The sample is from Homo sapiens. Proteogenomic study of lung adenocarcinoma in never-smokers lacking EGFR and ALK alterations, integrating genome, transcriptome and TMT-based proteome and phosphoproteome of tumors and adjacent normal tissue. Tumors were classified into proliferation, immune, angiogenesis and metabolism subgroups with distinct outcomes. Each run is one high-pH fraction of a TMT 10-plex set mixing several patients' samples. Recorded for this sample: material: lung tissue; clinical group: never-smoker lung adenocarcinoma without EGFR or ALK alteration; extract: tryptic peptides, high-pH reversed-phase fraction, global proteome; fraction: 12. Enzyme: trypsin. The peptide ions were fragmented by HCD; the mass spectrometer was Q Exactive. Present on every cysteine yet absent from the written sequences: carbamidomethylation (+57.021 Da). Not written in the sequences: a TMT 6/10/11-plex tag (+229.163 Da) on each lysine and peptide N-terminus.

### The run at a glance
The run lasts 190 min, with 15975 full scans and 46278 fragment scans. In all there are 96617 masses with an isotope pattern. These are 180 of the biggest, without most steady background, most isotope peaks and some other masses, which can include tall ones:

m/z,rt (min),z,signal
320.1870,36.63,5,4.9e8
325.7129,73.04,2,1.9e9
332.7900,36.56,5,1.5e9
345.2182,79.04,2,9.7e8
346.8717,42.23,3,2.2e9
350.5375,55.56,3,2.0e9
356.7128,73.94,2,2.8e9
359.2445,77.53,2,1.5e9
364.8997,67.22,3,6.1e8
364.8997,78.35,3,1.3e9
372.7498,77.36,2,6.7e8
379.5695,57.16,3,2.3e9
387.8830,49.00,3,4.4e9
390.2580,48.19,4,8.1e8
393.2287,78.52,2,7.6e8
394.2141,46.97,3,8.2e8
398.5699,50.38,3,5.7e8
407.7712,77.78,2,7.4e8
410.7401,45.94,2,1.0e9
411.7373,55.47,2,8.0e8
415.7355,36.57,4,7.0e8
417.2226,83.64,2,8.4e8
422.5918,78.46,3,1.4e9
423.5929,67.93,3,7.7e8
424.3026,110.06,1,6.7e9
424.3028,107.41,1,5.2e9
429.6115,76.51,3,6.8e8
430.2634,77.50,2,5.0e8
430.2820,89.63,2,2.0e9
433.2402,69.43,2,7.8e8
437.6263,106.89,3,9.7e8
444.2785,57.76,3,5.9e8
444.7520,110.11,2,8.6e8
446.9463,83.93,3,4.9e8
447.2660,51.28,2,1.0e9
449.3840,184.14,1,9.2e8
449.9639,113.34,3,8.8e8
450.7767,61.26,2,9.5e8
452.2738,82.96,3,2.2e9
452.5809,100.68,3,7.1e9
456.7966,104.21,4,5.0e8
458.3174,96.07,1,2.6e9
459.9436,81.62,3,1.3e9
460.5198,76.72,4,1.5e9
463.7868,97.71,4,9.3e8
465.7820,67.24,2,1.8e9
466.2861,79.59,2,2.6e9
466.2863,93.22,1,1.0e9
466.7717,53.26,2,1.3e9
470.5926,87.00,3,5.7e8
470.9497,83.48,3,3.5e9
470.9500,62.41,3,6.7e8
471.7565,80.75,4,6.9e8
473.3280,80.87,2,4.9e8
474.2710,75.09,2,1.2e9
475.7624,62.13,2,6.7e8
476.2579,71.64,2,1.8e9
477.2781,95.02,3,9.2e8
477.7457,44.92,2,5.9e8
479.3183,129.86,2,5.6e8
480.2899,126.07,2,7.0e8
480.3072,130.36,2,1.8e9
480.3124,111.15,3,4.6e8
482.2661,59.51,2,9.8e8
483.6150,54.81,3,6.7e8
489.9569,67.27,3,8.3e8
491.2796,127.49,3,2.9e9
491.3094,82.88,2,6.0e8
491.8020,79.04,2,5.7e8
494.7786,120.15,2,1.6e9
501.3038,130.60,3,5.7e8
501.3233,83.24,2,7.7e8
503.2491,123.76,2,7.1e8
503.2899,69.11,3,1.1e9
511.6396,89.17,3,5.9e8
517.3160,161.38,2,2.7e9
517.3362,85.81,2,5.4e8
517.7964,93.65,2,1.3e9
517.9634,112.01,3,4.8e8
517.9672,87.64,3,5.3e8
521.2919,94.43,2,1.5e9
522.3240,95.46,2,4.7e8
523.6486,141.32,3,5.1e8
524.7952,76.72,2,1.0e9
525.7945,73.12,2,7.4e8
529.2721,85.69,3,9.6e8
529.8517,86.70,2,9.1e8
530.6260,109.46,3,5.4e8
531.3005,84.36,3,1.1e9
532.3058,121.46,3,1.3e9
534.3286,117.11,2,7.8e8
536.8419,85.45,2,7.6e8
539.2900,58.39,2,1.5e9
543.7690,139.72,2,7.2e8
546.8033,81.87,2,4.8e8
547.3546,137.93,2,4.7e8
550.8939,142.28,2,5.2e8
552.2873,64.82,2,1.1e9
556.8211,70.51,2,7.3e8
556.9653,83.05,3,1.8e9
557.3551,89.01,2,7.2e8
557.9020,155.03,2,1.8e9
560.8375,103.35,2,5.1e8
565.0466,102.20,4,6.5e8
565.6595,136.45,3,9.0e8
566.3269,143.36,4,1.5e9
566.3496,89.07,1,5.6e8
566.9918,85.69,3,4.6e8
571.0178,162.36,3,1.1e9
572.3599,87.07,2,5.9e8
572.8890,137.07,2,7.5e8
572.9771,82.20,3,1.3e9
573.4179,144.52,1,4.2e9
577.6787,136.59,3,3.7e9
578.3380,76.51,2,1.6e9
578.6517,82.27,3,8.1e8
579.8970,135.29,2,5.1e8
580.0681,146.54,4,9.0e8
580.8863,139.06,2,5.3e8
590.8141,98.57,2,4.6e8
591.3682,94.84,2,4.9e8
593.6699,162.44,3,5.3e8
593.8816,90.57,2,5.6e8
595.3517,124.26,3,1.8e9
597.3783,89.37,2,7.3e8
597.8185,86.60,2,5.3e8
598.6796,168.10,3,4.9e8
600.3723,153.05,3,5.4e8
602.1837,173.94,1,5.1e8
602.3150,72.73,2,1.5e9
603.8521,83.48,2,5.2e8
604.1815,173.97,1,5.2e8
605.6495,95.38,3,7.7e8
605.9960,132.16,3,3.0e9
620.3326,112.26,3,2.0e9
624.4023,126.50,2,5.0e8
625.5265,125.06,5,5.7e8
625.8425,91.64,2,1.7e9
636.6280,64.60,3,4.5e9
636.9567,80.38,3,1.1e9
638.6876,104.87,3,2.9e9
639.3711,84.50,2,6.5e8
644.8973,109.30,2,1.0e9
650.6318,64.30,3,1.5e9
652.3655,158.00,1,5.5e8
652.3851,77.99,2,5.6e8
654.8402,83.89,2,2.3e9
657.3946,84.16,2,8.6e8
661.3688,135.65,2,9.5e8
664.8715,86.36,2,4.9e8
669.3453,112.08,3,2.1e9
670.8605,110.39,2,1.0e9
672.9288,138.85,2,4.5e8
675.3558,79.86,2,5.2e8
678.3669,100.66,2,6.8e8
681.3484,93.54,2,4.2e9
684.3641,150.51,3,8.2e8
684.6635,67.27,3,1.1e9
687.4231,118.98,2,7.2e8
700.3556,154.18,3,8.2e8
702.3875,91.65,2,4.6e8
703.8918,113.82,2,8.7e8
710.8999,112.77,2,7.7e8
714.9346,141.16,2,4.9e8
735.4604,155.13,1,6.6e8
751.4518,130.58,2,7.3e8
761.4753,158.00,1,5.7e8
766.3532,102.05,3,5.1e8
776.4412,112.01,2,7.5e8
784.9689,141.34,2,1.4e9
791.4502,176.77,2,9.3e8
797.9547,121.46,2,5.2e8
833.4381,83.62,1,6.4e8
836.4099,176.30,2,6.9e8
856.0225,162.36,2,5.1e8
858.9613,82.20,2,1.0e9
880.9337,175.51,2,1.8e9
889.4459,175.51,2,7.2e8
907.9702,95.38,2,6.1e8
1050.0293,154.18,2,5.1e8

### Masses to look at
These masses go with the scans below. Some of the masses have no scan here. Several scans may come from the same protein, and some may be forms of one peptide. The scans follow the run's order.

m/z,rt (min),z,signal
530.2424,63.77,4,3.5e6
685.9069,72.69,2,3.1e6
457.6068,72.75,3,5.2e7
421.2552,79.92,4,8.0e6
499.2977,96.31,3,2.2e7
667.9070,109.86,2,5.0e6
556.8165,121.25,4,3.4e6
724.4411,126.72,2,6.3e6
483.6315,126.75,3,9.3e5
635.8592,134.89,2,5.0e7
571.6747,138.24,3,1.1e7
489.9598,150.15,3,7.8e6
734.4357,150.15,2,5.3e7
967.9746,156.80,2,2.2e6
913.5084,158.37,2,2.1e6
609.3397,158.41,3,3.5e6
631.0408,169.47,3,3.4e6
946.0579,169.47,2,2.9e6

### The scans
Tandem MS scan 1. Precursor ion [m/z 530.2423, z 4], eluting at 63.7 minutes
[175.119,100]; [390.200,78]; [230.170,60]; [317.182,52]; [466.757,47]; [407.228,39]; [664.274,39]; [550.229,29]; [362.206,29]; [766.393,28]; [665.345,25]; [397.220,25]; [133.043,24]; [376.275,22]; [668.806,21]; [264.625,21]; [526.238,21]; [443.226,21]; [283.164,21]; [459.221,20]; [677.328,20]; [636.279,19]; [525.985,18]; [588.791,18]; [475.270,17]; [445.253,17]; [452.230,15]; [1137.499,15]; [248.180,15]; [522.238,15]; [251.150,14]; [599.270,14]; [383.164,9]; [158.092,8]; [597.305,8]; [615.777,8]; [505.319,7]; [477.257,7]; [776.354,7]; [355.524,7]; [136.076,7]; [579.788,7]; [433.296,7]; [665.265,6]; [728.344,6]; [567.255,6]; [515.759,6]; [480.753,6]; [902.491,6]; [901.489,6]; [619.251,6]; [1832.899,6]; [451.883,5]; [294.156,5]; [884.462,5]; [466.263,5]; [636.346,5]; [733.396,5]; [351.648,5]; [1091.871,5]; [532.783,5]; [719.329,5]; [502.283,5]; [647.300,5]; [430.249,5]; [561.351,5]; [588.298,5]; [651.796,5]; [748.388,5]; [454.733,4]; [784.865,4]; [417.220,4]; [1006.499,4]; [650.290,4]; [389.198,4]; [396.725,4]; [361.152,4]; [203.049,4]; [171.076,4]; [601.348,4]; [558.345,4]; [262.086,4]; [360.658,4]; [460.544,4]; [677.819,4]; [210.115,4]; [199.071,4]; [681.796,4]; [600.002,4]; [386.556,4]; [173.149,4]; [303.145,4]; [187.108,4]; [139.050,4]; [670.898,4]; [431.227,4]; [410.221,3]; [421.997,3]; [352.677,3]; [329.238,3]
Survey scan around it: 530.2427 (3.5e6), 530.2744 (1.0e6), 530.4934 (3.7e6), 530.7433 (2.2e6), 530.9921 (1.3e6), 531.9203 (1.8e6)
Putative peptide: CCNTCEDVREAYRR (confidence 0.99)
Marked peaks:
175.12  y1
283.16  y4^2
475.27  y7^2
317.18  y7^3
532.78  y8^2
355.52  y8^3
597.31  y9^2
451.88  y10^3
784.87  y12^2
390.20  b1
550.23  b2
664.27  b3
158.09  y1-NH3
477.26  y3-NH3
417.22  y6-NH3^2
466.26  y7-H2O^2
466.76  y7-NH3^2
588.30  y9-H2O^2
588.79  y9-NH3^2
668.81  y10-NH3^2
719.33  y11-NH3^2
776.35  y12-NH3^2
362.21  a1
522.24  a2
636.28  a3
525.99  precursor-NH3^4
262.09  internal-TC
133.04  imm C(cam)
136.08  imm Y
230.17  cleaved tag
526.24  precursor-NH3^4 M+1

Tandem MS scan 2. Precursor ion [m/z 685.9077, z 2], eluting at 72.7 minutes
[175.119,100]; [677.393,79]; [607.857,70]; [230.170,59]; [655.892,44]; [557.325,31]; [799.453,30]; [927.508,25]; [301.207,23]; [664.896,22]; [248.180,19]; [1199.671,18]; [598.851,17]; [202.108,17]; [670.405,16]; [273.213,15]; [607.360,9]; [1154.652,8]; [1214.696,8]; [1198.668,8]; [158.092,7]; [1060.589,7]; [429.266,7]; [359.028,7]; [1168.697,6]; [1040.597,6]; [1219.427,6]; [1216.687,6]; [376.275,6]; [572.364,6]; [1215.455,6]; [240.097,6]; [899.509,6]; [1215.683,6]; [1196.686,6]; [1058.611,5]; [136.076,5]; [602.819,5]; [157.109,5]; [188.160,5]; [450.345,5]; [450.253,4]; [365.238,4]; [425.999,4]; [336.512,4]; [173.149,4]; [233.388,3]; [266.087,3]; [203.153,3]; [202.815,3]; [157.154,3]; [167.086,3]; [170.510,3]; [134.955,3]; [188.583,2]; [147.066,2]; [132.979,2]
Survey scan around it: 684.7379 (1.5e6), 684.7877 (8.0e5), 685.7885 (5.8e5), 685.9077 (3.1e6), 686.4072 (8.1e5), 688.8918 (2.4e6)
Putative peptide: AQQLEQIRR (confidence 0.99)
Marked peaks:
175.12  y1
572.36  y4
301.21  b1
429.27  b2
557.33  b3
670.41  b4
799.45  b5
927.51  b6
1040.60  b7
1196.69  b8
598.85  b8^2
157.11  y1-H2O
158.09  y1-NH3
273.21  a1
899.51  a6
1168.70  a8
677.39  precursor-NH3^2
230.17  cleaved tag

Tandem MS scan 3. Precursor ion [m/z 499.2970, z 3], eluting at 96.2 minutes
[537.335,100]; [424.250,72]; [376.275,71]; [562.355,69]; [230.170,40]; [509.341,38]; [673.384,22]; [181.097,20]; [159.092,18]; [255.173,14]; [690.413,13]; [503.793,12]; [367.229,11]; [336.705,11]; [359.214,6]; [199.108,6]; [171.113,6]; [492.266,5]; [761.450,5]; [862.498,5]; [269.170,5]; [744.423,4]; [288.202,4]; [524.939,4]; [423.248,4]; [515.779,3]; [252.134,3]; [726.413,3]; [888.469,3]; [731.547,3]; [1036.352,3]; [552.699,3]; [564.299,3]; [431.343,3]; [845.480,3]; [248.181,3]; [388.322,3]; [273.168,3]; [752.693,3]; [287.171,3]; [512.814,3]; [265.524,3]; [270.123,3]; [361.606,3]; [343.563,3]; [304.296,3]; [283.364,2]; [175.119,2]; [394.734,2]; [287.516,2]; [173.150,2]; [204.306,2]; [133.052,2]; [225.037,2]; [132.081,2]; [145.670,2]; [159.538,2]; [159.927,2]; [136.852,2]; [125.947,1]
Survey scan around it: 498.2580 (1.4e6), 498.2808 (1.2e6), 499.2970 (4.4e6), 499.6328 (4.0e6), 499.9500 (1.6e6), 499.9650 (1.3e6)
Putative peptide: HGIPTAQWK (confidence 0.99)
Marked peaks:
376.28  y1
562.36  y2
690.41  y3
761.45  y4
862.50  y5
367.23  b1
424.25  b2
537.34  b3
269.17  b3^2
273.17  y2-NH3^2
673.38  y3-NH3
744.42  y4-NH3
845.48  y5-NH3
359.21  b5-H2O^2
394.73  b6-H2O^2
509.34  a3
171.11  internal-GI
181.10  internal-PT-H2O
199.11  internal-PT
159.09  imm W
230.17  cleaved tag

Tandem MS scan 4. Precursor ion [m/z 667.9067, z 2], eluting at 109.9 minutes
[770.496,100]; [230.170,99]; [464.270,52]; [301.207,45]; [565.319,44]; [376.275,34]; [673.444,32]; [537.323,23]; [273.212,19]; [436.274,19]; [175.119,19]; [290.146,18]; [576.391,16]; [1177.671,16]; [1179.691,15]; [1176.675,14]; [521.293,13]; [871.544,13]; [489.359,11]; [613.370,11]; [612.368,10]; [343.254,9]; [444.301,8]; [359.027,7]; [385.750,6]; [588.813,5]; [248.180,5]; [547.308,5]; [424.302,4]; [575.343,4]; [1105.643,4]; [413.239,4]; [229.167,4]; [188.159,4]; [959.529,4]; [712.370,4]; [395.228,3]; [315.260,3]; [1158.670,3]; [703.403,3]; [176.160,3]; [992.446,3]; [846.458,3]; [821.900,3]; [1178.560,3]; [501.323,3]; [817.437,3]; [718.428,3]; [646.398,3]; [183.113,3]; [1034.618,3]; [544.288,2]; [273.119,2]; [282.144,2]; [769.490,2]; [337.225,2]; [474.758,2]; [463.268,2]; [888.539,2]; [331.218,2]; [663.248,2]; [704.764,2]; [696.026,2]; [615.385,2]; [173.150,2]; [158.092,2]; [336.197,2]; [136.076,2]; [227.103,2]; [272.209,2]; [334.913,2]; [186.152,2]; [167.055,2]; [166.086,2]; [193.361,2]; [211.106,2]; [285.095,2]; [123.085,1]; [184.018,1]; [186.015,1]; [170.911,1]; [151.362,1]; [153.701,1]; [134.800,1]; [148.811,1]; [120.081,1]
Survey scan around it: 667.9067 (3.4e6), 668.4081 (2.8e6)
Putative peptide: AYTPPSLK (confidence 0.99)
Marked peaks:
376.28  y1
489.36  y2
576.39  y3
673.44  y4
337.23  y4^2
770.50  y5
385.75  y5^2
871.54  y6
436.27  y6^2
301.21  b1
464.27  b2
565.32  b3
846.46  b6
547.31  b3-H2O
273.21  a1
537.32  a3
282.14  internal-PPS
395.23  internal-PPSL
136.08  imm Y
230.17  cleaved tag

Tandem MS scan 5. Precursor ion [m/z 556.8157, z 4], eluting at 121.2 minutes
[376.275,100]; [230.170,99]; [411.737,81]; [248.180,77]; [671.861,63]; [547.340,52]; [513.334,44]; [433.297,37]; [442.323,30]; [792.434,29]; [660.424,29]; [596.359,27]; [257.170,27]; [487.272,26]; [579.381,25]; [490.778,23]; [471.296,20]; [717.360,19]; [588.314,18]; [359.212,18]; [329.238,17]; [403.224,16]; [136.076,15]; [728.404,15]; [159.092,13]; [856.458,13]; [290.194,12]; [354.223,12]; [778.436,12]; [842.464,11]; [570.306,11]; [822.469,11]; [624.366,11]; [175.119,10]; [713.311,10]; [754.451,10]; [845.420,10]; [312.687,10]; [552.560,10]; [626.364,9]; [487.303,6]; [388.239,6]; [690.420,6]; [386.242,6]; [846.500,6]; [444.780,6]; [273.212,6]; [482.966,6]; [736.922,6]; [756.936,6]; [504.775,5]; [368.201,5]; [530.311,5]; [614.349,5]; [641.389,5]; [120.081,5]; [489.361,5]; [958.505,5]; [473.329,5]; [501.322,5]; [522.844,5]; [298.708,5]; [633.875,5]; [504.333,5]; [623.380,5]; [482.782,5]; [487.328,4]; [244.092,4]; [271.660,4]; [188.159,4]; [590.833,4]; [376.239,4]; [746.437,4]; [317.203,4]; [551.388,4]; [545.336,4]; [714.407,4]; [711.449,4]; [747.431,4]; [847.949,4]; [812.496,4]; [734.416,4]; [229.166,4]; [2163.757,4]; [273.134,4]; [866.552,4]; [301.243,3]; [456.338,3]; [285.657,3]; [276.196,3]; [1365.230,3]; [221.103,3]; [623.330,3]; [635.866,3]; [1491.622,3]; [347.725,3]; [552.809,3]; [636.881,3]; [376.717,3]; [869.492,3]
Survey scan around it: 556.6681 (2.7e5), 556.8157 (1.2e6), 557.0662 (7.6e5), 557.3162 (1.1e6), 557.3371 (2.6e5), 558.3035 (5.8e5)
Putative peptide: EQTEQILRDIQQHK (confidence 0.99)
Marked peaks:
376.28  y1
513.33  y2
257.17  y2^2
641.39  y3
633.88  y8^2
690.42  y9^2
754.45  y10^2
869.49  y12^2
359.21  b1
487.27  b2
588.31  b3
717.36  b4
845.42  b5
958.51  b6
614.35  b8^2
671.86  b9^2
728.40  b10^2
792.43  b11^2
856.46  b12^2
623.38  y3-H2O
624.37  y3-NH3
312.69  y3-NH3^2
376.72  y4-NH3^2
570.31  b3-H2O
847.95  b12-NH3^2
552.56  precursor-NH3^4
230.17  cleaved tag
552.81  precursor-NH3^4 M+1

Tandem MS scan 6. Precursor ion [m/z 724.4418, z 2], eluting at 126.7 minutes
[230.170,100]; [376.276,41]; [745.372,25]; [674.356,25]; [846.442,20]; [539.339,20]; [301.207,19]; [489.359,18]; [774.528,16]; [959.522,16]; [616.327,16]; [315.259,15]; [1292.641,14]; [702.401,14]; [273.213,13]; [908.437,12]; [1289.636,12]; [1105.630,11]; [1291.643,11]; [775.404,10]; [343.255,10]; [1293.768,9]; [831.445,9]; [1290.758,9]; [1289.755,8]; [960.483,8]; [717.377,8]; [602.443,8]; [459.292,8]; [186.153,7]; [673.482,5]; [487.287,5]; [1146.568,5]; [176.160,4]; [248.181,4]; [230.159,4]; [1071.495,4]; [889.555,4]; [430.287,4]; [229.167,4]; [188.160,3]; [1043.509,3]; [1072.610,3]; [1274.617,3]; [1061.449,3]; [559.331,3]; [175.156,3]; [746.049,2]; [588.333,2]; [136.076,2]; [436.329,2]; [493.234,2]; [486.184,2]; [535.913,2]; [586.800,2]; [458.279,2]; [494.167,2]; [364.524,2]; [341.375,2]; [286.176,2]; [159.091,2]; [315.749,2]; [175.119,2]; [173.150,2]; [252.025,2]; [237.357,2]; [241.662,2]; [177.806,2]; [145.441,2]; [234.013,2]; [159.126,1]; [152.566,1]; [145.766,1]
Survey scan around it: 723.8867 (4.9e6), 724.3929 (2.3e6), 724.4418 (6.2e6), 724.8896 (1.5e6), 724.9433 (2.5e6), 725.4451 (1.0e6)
Putative peptide: ISEDTAILK (confidence 0.99)
Marked peaks:
376.28  y1
489.36  y2
602.44  y3
673.48  y4
774.53  y5
889.56  y6
1105.63  y8
343.26  b1
430.29  b2
559.33  b3
674.36  b4
775.40  b5
846.44  b6
959.52  b7
1072.61  b8
315.26  a1
286.18  internal-TAI
230.17  cleaved tag

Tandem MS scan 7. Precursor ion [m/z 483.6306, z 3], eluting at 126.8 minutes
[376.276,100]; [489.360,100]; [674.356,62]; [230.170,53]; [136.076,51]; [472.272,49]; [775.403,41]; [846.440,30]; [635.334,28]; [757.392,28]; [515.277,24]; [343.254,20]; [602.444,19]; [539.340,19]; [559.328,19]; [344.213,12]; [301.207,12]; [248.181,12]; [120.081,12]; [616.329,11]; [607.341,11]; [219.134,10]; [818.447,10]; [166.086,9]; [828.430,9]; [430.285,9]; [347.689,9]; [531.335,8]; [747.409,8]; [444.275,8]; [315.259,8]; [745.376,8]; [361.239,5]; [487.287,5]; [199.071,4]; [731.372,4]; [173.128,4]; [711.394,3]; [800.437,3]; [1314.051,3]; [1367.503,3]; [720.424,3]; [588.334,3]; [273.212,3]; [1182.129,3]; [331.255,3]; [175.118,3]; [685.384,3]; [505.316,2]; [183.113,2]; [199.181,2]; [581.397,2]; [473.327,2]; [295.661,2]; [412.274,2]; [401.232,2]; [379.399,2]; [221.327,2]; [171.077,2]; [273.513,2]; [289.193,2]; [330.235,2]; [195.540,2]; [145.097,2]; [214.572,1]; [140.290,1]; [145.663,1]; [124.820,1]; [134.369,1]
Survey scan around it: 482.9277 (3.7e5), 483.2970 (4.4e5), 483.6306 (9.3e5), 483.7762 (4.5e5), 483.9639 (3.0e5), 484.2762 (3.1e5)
Putative peptide: ISEDTAILK isolated at M+1 (confidence 0.99)
Marked peaks:
376.28  y1
489.36  y2
602.44  y3
343.25  b1
430.29  b2
559.33  b3
674.36  b4
775.40  b5
846.44  b6
412.27  b2-H2O
757.39  b5-H2O
828.43  b6-H2O
315.26  a1
531.34  a3
747.41  a5
818.45  a6
230.17  cleaved tag

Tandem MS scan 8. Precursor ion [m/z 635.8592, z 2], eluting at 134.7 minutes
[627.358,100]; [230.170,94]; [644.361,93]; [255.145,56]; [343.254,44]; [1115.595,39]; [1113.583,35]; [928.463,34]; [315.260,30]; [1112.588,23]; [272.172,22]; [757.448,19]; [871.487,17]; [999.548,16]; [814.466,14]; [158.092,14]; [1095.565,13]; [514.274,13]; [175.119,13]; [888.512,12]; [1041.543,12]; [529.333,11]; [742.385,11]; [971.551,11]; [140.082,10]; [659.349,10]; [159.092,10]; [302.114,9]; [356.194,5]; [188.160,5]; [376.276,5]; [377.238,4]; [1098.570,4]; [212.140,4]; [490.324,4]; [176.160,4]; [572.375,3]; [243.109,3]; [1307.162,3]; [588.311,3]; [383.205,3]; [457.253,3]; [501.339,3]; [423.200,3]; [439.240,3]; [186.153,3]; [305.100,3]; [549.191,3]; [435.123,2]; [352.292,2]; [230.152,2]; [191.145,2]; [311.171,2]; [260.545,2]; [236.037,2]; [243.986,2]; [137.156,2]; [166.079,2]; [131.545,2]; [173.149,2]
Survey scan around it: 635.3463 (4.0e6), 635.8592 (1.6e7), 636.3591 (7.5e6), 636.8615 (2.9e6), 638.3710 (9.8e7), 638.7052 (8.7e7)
Putative peptide: LWDIGGQPR (confidence 0.50); alternatively IWDIGGQPR (confidence 0.50)
Marked peaks, assuming the first:
175.12  y1
272.17  y2
457.25  y4
514.27  y5
627.36  y6
742.39  y7
928.46  y8
343.25  b1
529.33  b2
644.36  b3
757.45  b4
814.47  b5
871.49  b6
999.55  b7
158.09  y1-NH3
255.15  y2-NH3
383.21  y3-NH3
439.24  y4-H2O
315.26  a1
501.34  a2
971.55  a7
243.11  internal-GGQ
302.11  internal-WD
356.19  internal-IGGQ
159.09  imm W
230.17  cleaved tag

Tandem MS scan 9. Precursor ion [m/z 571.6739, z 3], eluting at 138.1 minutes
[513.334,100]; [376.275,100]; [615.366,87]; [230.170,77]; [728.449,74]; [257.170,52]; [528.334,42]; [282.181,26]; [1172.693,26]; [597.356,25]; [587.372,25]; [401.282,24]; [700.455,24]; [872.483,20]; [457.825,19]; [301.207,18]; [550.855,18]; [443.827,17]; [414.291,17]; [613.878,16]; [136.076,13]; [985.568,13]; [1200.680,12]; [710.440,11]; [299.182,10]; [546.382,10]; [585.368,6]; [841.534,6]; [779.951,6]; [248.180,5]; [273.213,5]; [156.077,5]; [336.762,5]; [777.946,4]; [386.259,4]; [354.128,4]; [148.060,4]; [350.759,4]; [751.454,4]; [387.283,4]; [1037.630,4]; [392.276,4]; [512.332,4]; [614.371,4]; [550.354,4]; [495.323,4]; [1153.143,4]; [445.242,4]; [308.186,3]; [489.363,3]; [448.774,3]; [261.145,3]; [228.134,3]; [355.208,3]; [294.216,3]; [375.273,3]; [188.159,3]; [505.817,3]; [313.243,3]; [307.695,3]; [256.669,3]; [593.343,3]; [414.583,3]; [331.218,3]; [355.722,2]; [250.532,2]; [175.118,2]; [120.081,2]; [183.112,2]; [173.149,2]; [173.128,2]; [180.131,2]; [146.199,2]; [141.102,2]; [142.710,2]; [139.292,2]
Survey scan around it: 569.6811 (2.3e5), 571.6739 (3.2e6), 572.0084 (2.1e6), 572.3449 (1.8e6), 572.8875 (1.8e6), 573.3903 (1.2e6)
Putative peptide: ALNSIID[Dehydrated]VYHK (confidence 0.85); alternatively anything else (confidence 0.15)
Marked peaks:
376.28  y1
513.33  y2
257.17  y2^2
872.48  y5
985.57  y6
593.34  y8^2
301.21  b1
414.29  b2
528.33  b3
615.37  b4
728.45  b5
841.53  b6
1200.68  b9
495.32  y2-H2O
597.36  b4-H2O
710.44  b5-H2O
273.21  a1
587.37  a4
700.46  a5
1172.69  a9
228.13  internal-LN
136.08  imm Y
230.17  cleaved tag

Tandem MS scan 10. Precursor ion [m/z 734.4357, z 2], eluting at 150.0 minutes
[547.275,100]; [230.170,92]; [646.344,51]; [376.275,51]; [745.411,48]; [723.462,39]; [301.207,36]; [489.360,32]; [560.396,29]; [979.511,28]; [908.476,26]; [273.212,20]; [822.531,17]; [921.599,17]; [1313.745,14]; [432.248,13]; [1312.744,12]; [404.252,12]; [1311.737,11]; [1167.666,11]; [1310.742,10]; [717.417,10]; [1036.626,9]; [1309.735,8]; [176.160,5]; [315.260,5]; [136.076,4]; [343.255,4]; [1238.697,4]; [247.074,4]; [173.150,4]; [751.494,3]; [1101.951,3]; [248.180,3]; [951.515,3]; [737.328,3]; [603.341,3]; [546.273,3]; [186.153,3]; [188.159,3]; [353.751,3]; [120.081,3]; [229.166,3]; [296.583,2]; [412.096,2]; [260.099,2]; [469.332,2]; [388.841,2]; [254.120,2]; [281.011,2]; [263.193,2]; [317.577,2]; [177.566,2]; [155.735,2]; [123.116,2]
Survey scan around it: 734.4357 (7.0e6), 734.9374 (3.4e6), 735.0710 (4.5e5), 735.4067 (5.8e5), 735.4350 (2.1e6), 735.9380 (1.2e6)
Putative peptide: AMDVVYALK (confidence 0.99)
Marked peaks:
376.28  y1
489.36  y2
560.40  y3
723.46  y4
822.53  y5
921.60  y6
1036.63  y7
1167.67  y8
301.21  b1
432.25  b2
547.28  b3
646.34  b4
745.41  b5
908.48  b6
979.51  b7
273.21  a1
404.25  a2
717.42  a5
951.52  a7
247.07  internal-MD
136.08  imm Y
230.17  cleaved tag

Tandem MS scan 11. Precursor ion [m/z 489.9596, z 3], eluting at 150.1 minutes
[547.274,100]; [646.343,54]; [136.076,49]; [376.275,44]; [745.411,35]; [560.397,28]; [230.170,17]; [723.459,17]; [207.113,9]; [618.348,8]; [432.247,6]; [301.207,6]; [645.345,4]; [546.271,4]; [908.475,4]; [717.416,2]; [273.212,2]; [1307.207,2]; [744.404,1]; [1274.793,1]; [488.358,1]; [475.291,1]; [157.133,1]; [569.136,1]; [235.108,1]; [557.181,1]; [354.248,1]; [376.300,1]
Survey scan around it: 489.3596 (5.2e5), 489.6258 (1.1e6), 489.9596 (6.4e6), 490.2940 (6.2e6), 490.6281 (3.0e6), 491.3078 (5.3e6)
The same neutral mass as scan 10, at another charge and at about the same time. The peaks in common include scan 10's b2, b3, b4, b5, b6, y1, y3 and y4.
Putative peptide: AMDVVYALK (confidence 0.99)
Marked peaks:
376.28  y1
560.40  y3
723.46  y4
301.21  b1
432.25  b2
547.27  b3
646.34  b4
745.41  b5
908.48  b6
273.21  a1
618.35  a4
717.42  a5
207.11  internal-YA-CO
235.11  internal-YA
136.08  imm Y
230.17  cleaved tag

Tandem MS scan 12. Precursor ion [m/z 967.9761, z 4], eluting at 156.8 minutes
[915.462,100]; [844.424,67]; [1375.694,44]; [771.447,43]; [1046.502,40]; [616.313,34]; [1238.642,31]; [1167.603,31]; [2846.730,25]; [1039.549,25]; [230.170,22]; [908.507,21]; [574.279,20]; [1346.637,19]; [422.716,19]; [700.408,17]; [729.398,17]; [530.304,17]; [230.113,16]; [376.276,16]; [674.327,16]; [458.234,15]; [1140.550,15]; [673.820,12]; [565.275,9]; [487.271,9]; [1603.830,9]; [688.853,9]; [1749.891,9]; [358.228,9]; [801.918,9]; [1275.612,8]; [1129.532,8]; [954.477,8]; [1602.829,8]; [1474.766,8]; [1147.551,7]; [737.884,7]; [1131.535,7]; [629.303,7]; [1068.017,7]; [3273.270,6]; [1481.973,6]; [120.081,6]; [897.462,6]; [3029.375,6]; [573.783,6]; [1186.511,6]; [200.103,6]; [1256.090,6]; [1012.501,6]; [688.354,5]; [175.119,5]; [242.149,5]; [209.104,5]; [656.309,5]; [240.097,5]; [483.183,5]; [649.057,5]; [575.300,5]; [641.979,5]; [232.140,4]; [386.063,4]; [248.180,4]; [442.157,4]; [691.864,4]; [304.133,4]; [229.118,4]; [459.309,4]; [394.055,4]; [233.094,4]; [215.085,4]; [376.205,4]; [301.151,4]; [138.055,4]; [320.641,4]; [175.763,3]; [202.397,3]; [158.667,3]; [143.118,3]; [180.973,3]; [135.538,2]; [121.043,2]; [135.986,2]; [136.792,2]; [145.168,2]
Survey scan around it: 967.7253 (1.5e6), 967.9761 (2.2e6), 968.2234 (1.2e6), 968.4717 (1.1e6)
Putative peptide: QEELDAMTQALQEQDSAFGAVHAQMHAAVGQLGR isolated at M+2 (confidence 0.98)
Marked peaks:
175.12  y1
232.14  y2
530.30  y5
700.41  y7
771.45  y8
908.51  y9
1039.55  y10
1167.60  y11
1238.64  y12
1375.69  y13
688.35  y13^2
1474.77  y14
737.88  y14^2
1602.83  y16
801.92  y16^2
1749.89  y17
1140.55  y22^2
358.23  b1
487.27  b2
616.31  b3
729.40  b4
844.42  b5
915.46  b6
1046.50  b7
1147.55  b8
1275.61  b9
1346.64  b10
1131.54  y22-H2O^2
1129.53  b8-H2O
200.10  internal-QA
209.10  internal-HA
215.09  internal-MT-H2O
229.12  internal-LD
230.11  internal-TQ
233.09  internal-MT
242.15  internal-LQ
301.15  internal-TQA
304.13  internal-AMT
120.08  imm F
230.17  cleaved tag
688.85  y13^2 M+1
1603.83  y16 M+1

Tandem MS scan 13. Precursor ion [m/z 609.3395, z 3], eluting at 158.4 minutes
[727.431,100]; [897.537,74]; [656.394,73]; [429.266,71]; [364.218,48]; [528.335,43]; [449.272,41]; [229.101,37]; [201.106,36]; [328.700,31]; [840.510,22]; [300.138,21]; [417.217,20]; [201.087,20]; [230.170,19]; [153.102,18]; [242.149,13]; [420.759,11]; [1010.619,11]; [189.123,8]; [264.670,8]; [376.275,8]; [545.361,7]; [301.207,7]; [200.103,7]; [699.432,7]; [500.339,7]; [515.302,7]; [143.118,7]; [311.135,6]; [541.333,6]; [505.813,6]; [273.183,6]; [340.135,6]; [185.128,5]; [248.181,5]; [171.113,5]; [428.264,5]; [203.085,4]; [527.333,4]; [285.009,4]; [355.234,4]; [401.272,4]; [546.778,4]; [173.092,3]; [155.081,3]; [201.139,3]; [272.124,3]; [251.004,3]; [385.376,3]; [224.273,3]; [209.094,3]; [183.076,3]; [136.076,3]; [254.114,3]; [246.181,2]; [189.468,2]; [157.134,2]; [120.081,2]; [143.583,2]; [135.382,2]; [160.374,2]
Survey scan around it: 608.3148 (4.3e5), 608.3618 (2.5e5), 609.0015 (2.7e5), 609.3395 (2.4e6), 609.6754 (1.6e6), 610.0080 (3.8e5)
Putative peptide: AQVQALGLAEAQPMAV (confidence 0.99)
Marked peaks:
189.12  y2
417.22  y4
301.21  b1
429.27  b2
528.34  b3
656.39  b4
727.43  b5
840.51  b6
897.54  b7
1010.62  b8
171.11  y2-H2O
401.27  a2
500.34  a3
699.43  a5
157.13  internal-AL-CO
173.09  internal-AE-CO
183.08  internal-AE-H2O
185.13  internal-AL
200.10  internal-QA
201.09  internal-AE
201.11  internal-PM-CO
203.09  internal-MA
229.10  internal-PM
242.15  internal-ALG
254.11  internal-AEA-H2O
272.12  internal-AEA
300.14  internal-PMA
355.23  internal-ALGL
230.17  cleaved tag

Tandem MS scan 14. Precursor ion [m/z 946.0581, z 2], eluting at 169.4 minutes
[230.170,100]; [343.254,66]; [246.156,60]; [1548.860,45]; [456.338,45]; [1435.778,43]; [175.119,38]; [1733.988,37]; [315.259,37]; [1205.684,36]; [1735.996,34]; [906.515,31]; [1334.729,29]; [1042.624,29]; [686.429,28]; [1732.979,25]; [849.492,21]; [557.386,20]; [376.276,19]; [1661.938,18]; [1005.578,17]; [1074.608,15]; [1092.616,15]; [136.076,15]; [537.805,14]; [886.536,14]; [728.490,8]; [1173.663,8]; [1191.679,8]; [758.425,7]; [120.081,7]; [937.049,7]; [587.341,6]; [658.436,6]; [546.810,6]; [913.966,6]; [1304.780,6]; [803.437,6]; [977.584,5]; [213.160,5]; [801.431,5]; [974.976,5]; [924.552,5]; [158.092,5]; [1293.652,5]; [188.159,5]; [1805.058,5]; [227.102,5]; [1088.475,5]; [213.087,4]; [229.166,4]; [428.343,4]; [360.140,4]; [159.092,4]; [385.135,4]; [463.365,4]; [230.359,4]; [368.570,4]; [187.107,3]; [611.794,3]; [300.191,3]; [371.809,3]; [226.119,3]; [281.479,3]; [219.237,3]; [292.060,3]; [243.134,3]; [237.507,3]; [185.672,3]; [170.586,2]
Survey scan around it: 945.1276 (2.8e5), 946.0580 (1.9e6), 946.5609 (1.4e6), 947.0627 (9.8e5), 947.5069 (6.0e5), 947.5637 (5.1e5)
Putative peptide: LLTEYGVSVLVLEAR (confidence 0.99)
Marked peaks:
175.12  y1
246.16  y2
886.54  y8
1042.62  y10
1205.68  y11
1334.73  y12
1435.78  y13
1548.86  y14
343.25  b1
456.34  b2
557.39  b3
686.43  b4
849.49  b5
906.52  b6
1005.58  b7
1092.62  b8
1191.68  b9
158.09  y1-NH3
1074.61  b8-H2O
1173.66  b9-H2O
315.26  a1
428.34  a2
658.44  a4
977.58  a7
937.05  precursor-H2O^2
187.11  internal-VS
213.16  internal-VL
243.13  internal-LE
300.19  internal-SVL
136.08  imm Y
230.17  cleaved tag

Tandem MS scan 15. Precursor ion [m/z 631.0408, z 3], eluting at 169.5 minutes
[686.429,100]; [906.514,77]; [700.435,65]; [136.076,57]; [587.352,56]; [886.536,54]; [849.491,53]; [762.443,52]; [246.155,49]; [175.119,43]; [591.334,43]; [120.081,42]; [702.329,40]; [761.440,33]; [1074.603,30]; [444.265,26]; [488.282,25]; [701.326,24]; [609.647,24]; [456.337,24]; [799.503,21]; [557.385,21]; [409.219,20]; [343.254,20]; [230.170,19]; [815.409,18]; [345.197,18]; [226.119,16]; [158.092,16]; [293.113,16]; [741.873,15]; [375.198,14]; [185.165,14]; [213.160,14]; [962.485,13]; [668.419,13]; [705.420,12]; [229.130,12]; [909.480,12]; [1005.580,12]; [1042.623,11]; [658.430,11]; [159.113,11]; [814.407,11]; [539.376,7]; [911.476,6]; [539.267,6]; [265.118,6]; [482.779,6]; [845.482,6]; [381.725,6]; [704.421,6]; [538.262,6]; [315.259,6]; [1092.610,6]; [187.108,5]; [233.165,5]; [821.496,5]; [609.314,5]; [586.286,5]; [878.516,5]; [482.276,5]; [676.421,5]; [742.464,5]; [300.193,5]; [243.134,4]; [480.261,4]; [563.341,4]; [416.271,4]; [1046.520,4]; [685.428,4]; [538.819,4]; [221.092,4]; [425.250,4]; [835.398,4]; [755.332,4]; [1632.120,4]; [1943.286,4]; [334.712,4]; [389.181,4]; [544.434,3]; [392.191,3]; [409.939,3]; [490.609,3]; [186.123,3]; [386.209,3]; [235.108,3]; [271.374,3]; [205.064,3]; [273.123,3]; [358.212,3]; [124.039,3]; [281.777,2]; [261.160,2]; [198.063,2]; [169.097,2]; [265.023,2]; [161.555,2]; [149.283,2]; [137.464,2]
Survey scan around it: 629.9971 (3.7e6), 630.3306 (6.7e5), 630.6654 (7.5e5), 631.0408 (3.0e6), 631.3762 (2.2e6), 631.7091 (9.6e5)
Same neutral mass as scan 14, in a different charge state and at about the same time. Shared peaks include that scan's b5, b6, b7, b8, y1, y2, y8 and y10.
Putative peptide: LLTEYGVSVLVLEAR (confidence 0.99)
Marked peaks:
175.12  y1
246.16  y2
375.20  y3
488.28  y4
587.35  y5
700.44  y6
799.50  y7
886.54  y8
1042.62  y10
343.25  b1
456.34  b2
557.39  b3
686.43  b4
849.49  b5
906.51  b6
1005.58  b7
1092.61  b8
158.09  y1-NH3
229.13  y2-NH3
539.38  b3-H2O
668.42  b4-H2O
1074.60  b8-H2O
315.26  a1
658.43  a4
821.50  a5
878.52  a6
159.11  internal-VS-CO
169.10  internal-VS-H2O
185.17  internal-VL-CO
187.11  internal-VS
213.16  internal-VL
221.09  internal-YG
243.13  internal-LE
265.12  internal-EY-CO
293.11  internal-EY
300.19  internal-SVL
136.08  imm Y
230.17  cleaved tag

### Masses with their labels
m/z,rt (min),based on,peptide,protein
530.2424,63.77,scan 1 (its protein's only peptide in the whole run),CCNTCEDVREAYRR,ERGIC3 (rests on one peptide)
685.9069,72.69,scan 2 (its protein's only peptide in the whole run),AQQLEQIRR,ISYNA1 (rests on one peptide)
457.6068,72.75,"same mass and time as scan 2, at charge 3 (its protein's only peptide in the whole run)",AQQLEQIRR,ISYNA1 (rests on one peptide)
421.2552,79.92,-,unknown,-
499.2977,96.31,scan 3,HGIPTAQWK,GART
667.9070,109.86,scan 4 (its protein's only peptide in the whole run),AYTPPSLK,PPP1R1B (rests on one peptide)
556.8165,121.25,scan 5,EQTEQILRDIQQHK,GART
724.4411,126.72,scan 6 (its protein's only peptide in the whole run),ISEDTAILK,KIAA0319L (rests on one peptide)
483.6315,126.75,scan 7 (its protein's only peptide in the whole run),ISEDTAILK isolated at M+1,KIAA0319L (rests on one peptide)
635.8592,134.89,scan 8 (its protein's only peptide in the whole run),LWDIGGQPR (I or L uncertain),ARL8A (or a close relative) (rests on one peptide)
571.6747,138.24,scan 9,ALNSIID[Dehydrated]VYHK,S100A8
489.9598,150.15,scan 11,AMDVVYALK,H4C1
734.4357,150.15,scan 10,AMDVVYALK,H4C1
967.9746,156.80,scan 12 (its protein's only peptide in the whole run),QEELDAMTQALQEQDSAFGAVHAQMHAAVGQLGR isolated at M+2,PML (rests on one peptide)
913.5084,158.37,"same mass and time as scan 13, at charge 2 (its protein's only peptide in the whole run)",AQVQALGLAEAQPMAV,PML (rests on one peptide)
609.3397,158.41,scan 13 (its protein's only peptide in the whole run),AQVQALGLAEAQPMAV,PML (rests on one peptide)
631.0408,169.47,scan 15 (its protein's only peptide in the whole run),LLTEYGVSVLVLEAR,MAOA (rests on one peptide)
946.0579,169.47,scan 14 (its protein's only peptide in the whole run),LLTEYGVSVLVLEAR,MAOA (rests on one peptide)

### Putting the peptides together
- Scans 3 and 5: 2 peptides of Trifunctional purine biosynthetic protein adenosine-3 (GART, P22102). These scans cover residues 117-125 and 744-757 of its 1010 residues.
- Scans 12 and 13: 2 peptides of Protein PML (PML, P29590). These scans cover residues 237-270 and 427-442 of its 882 residues.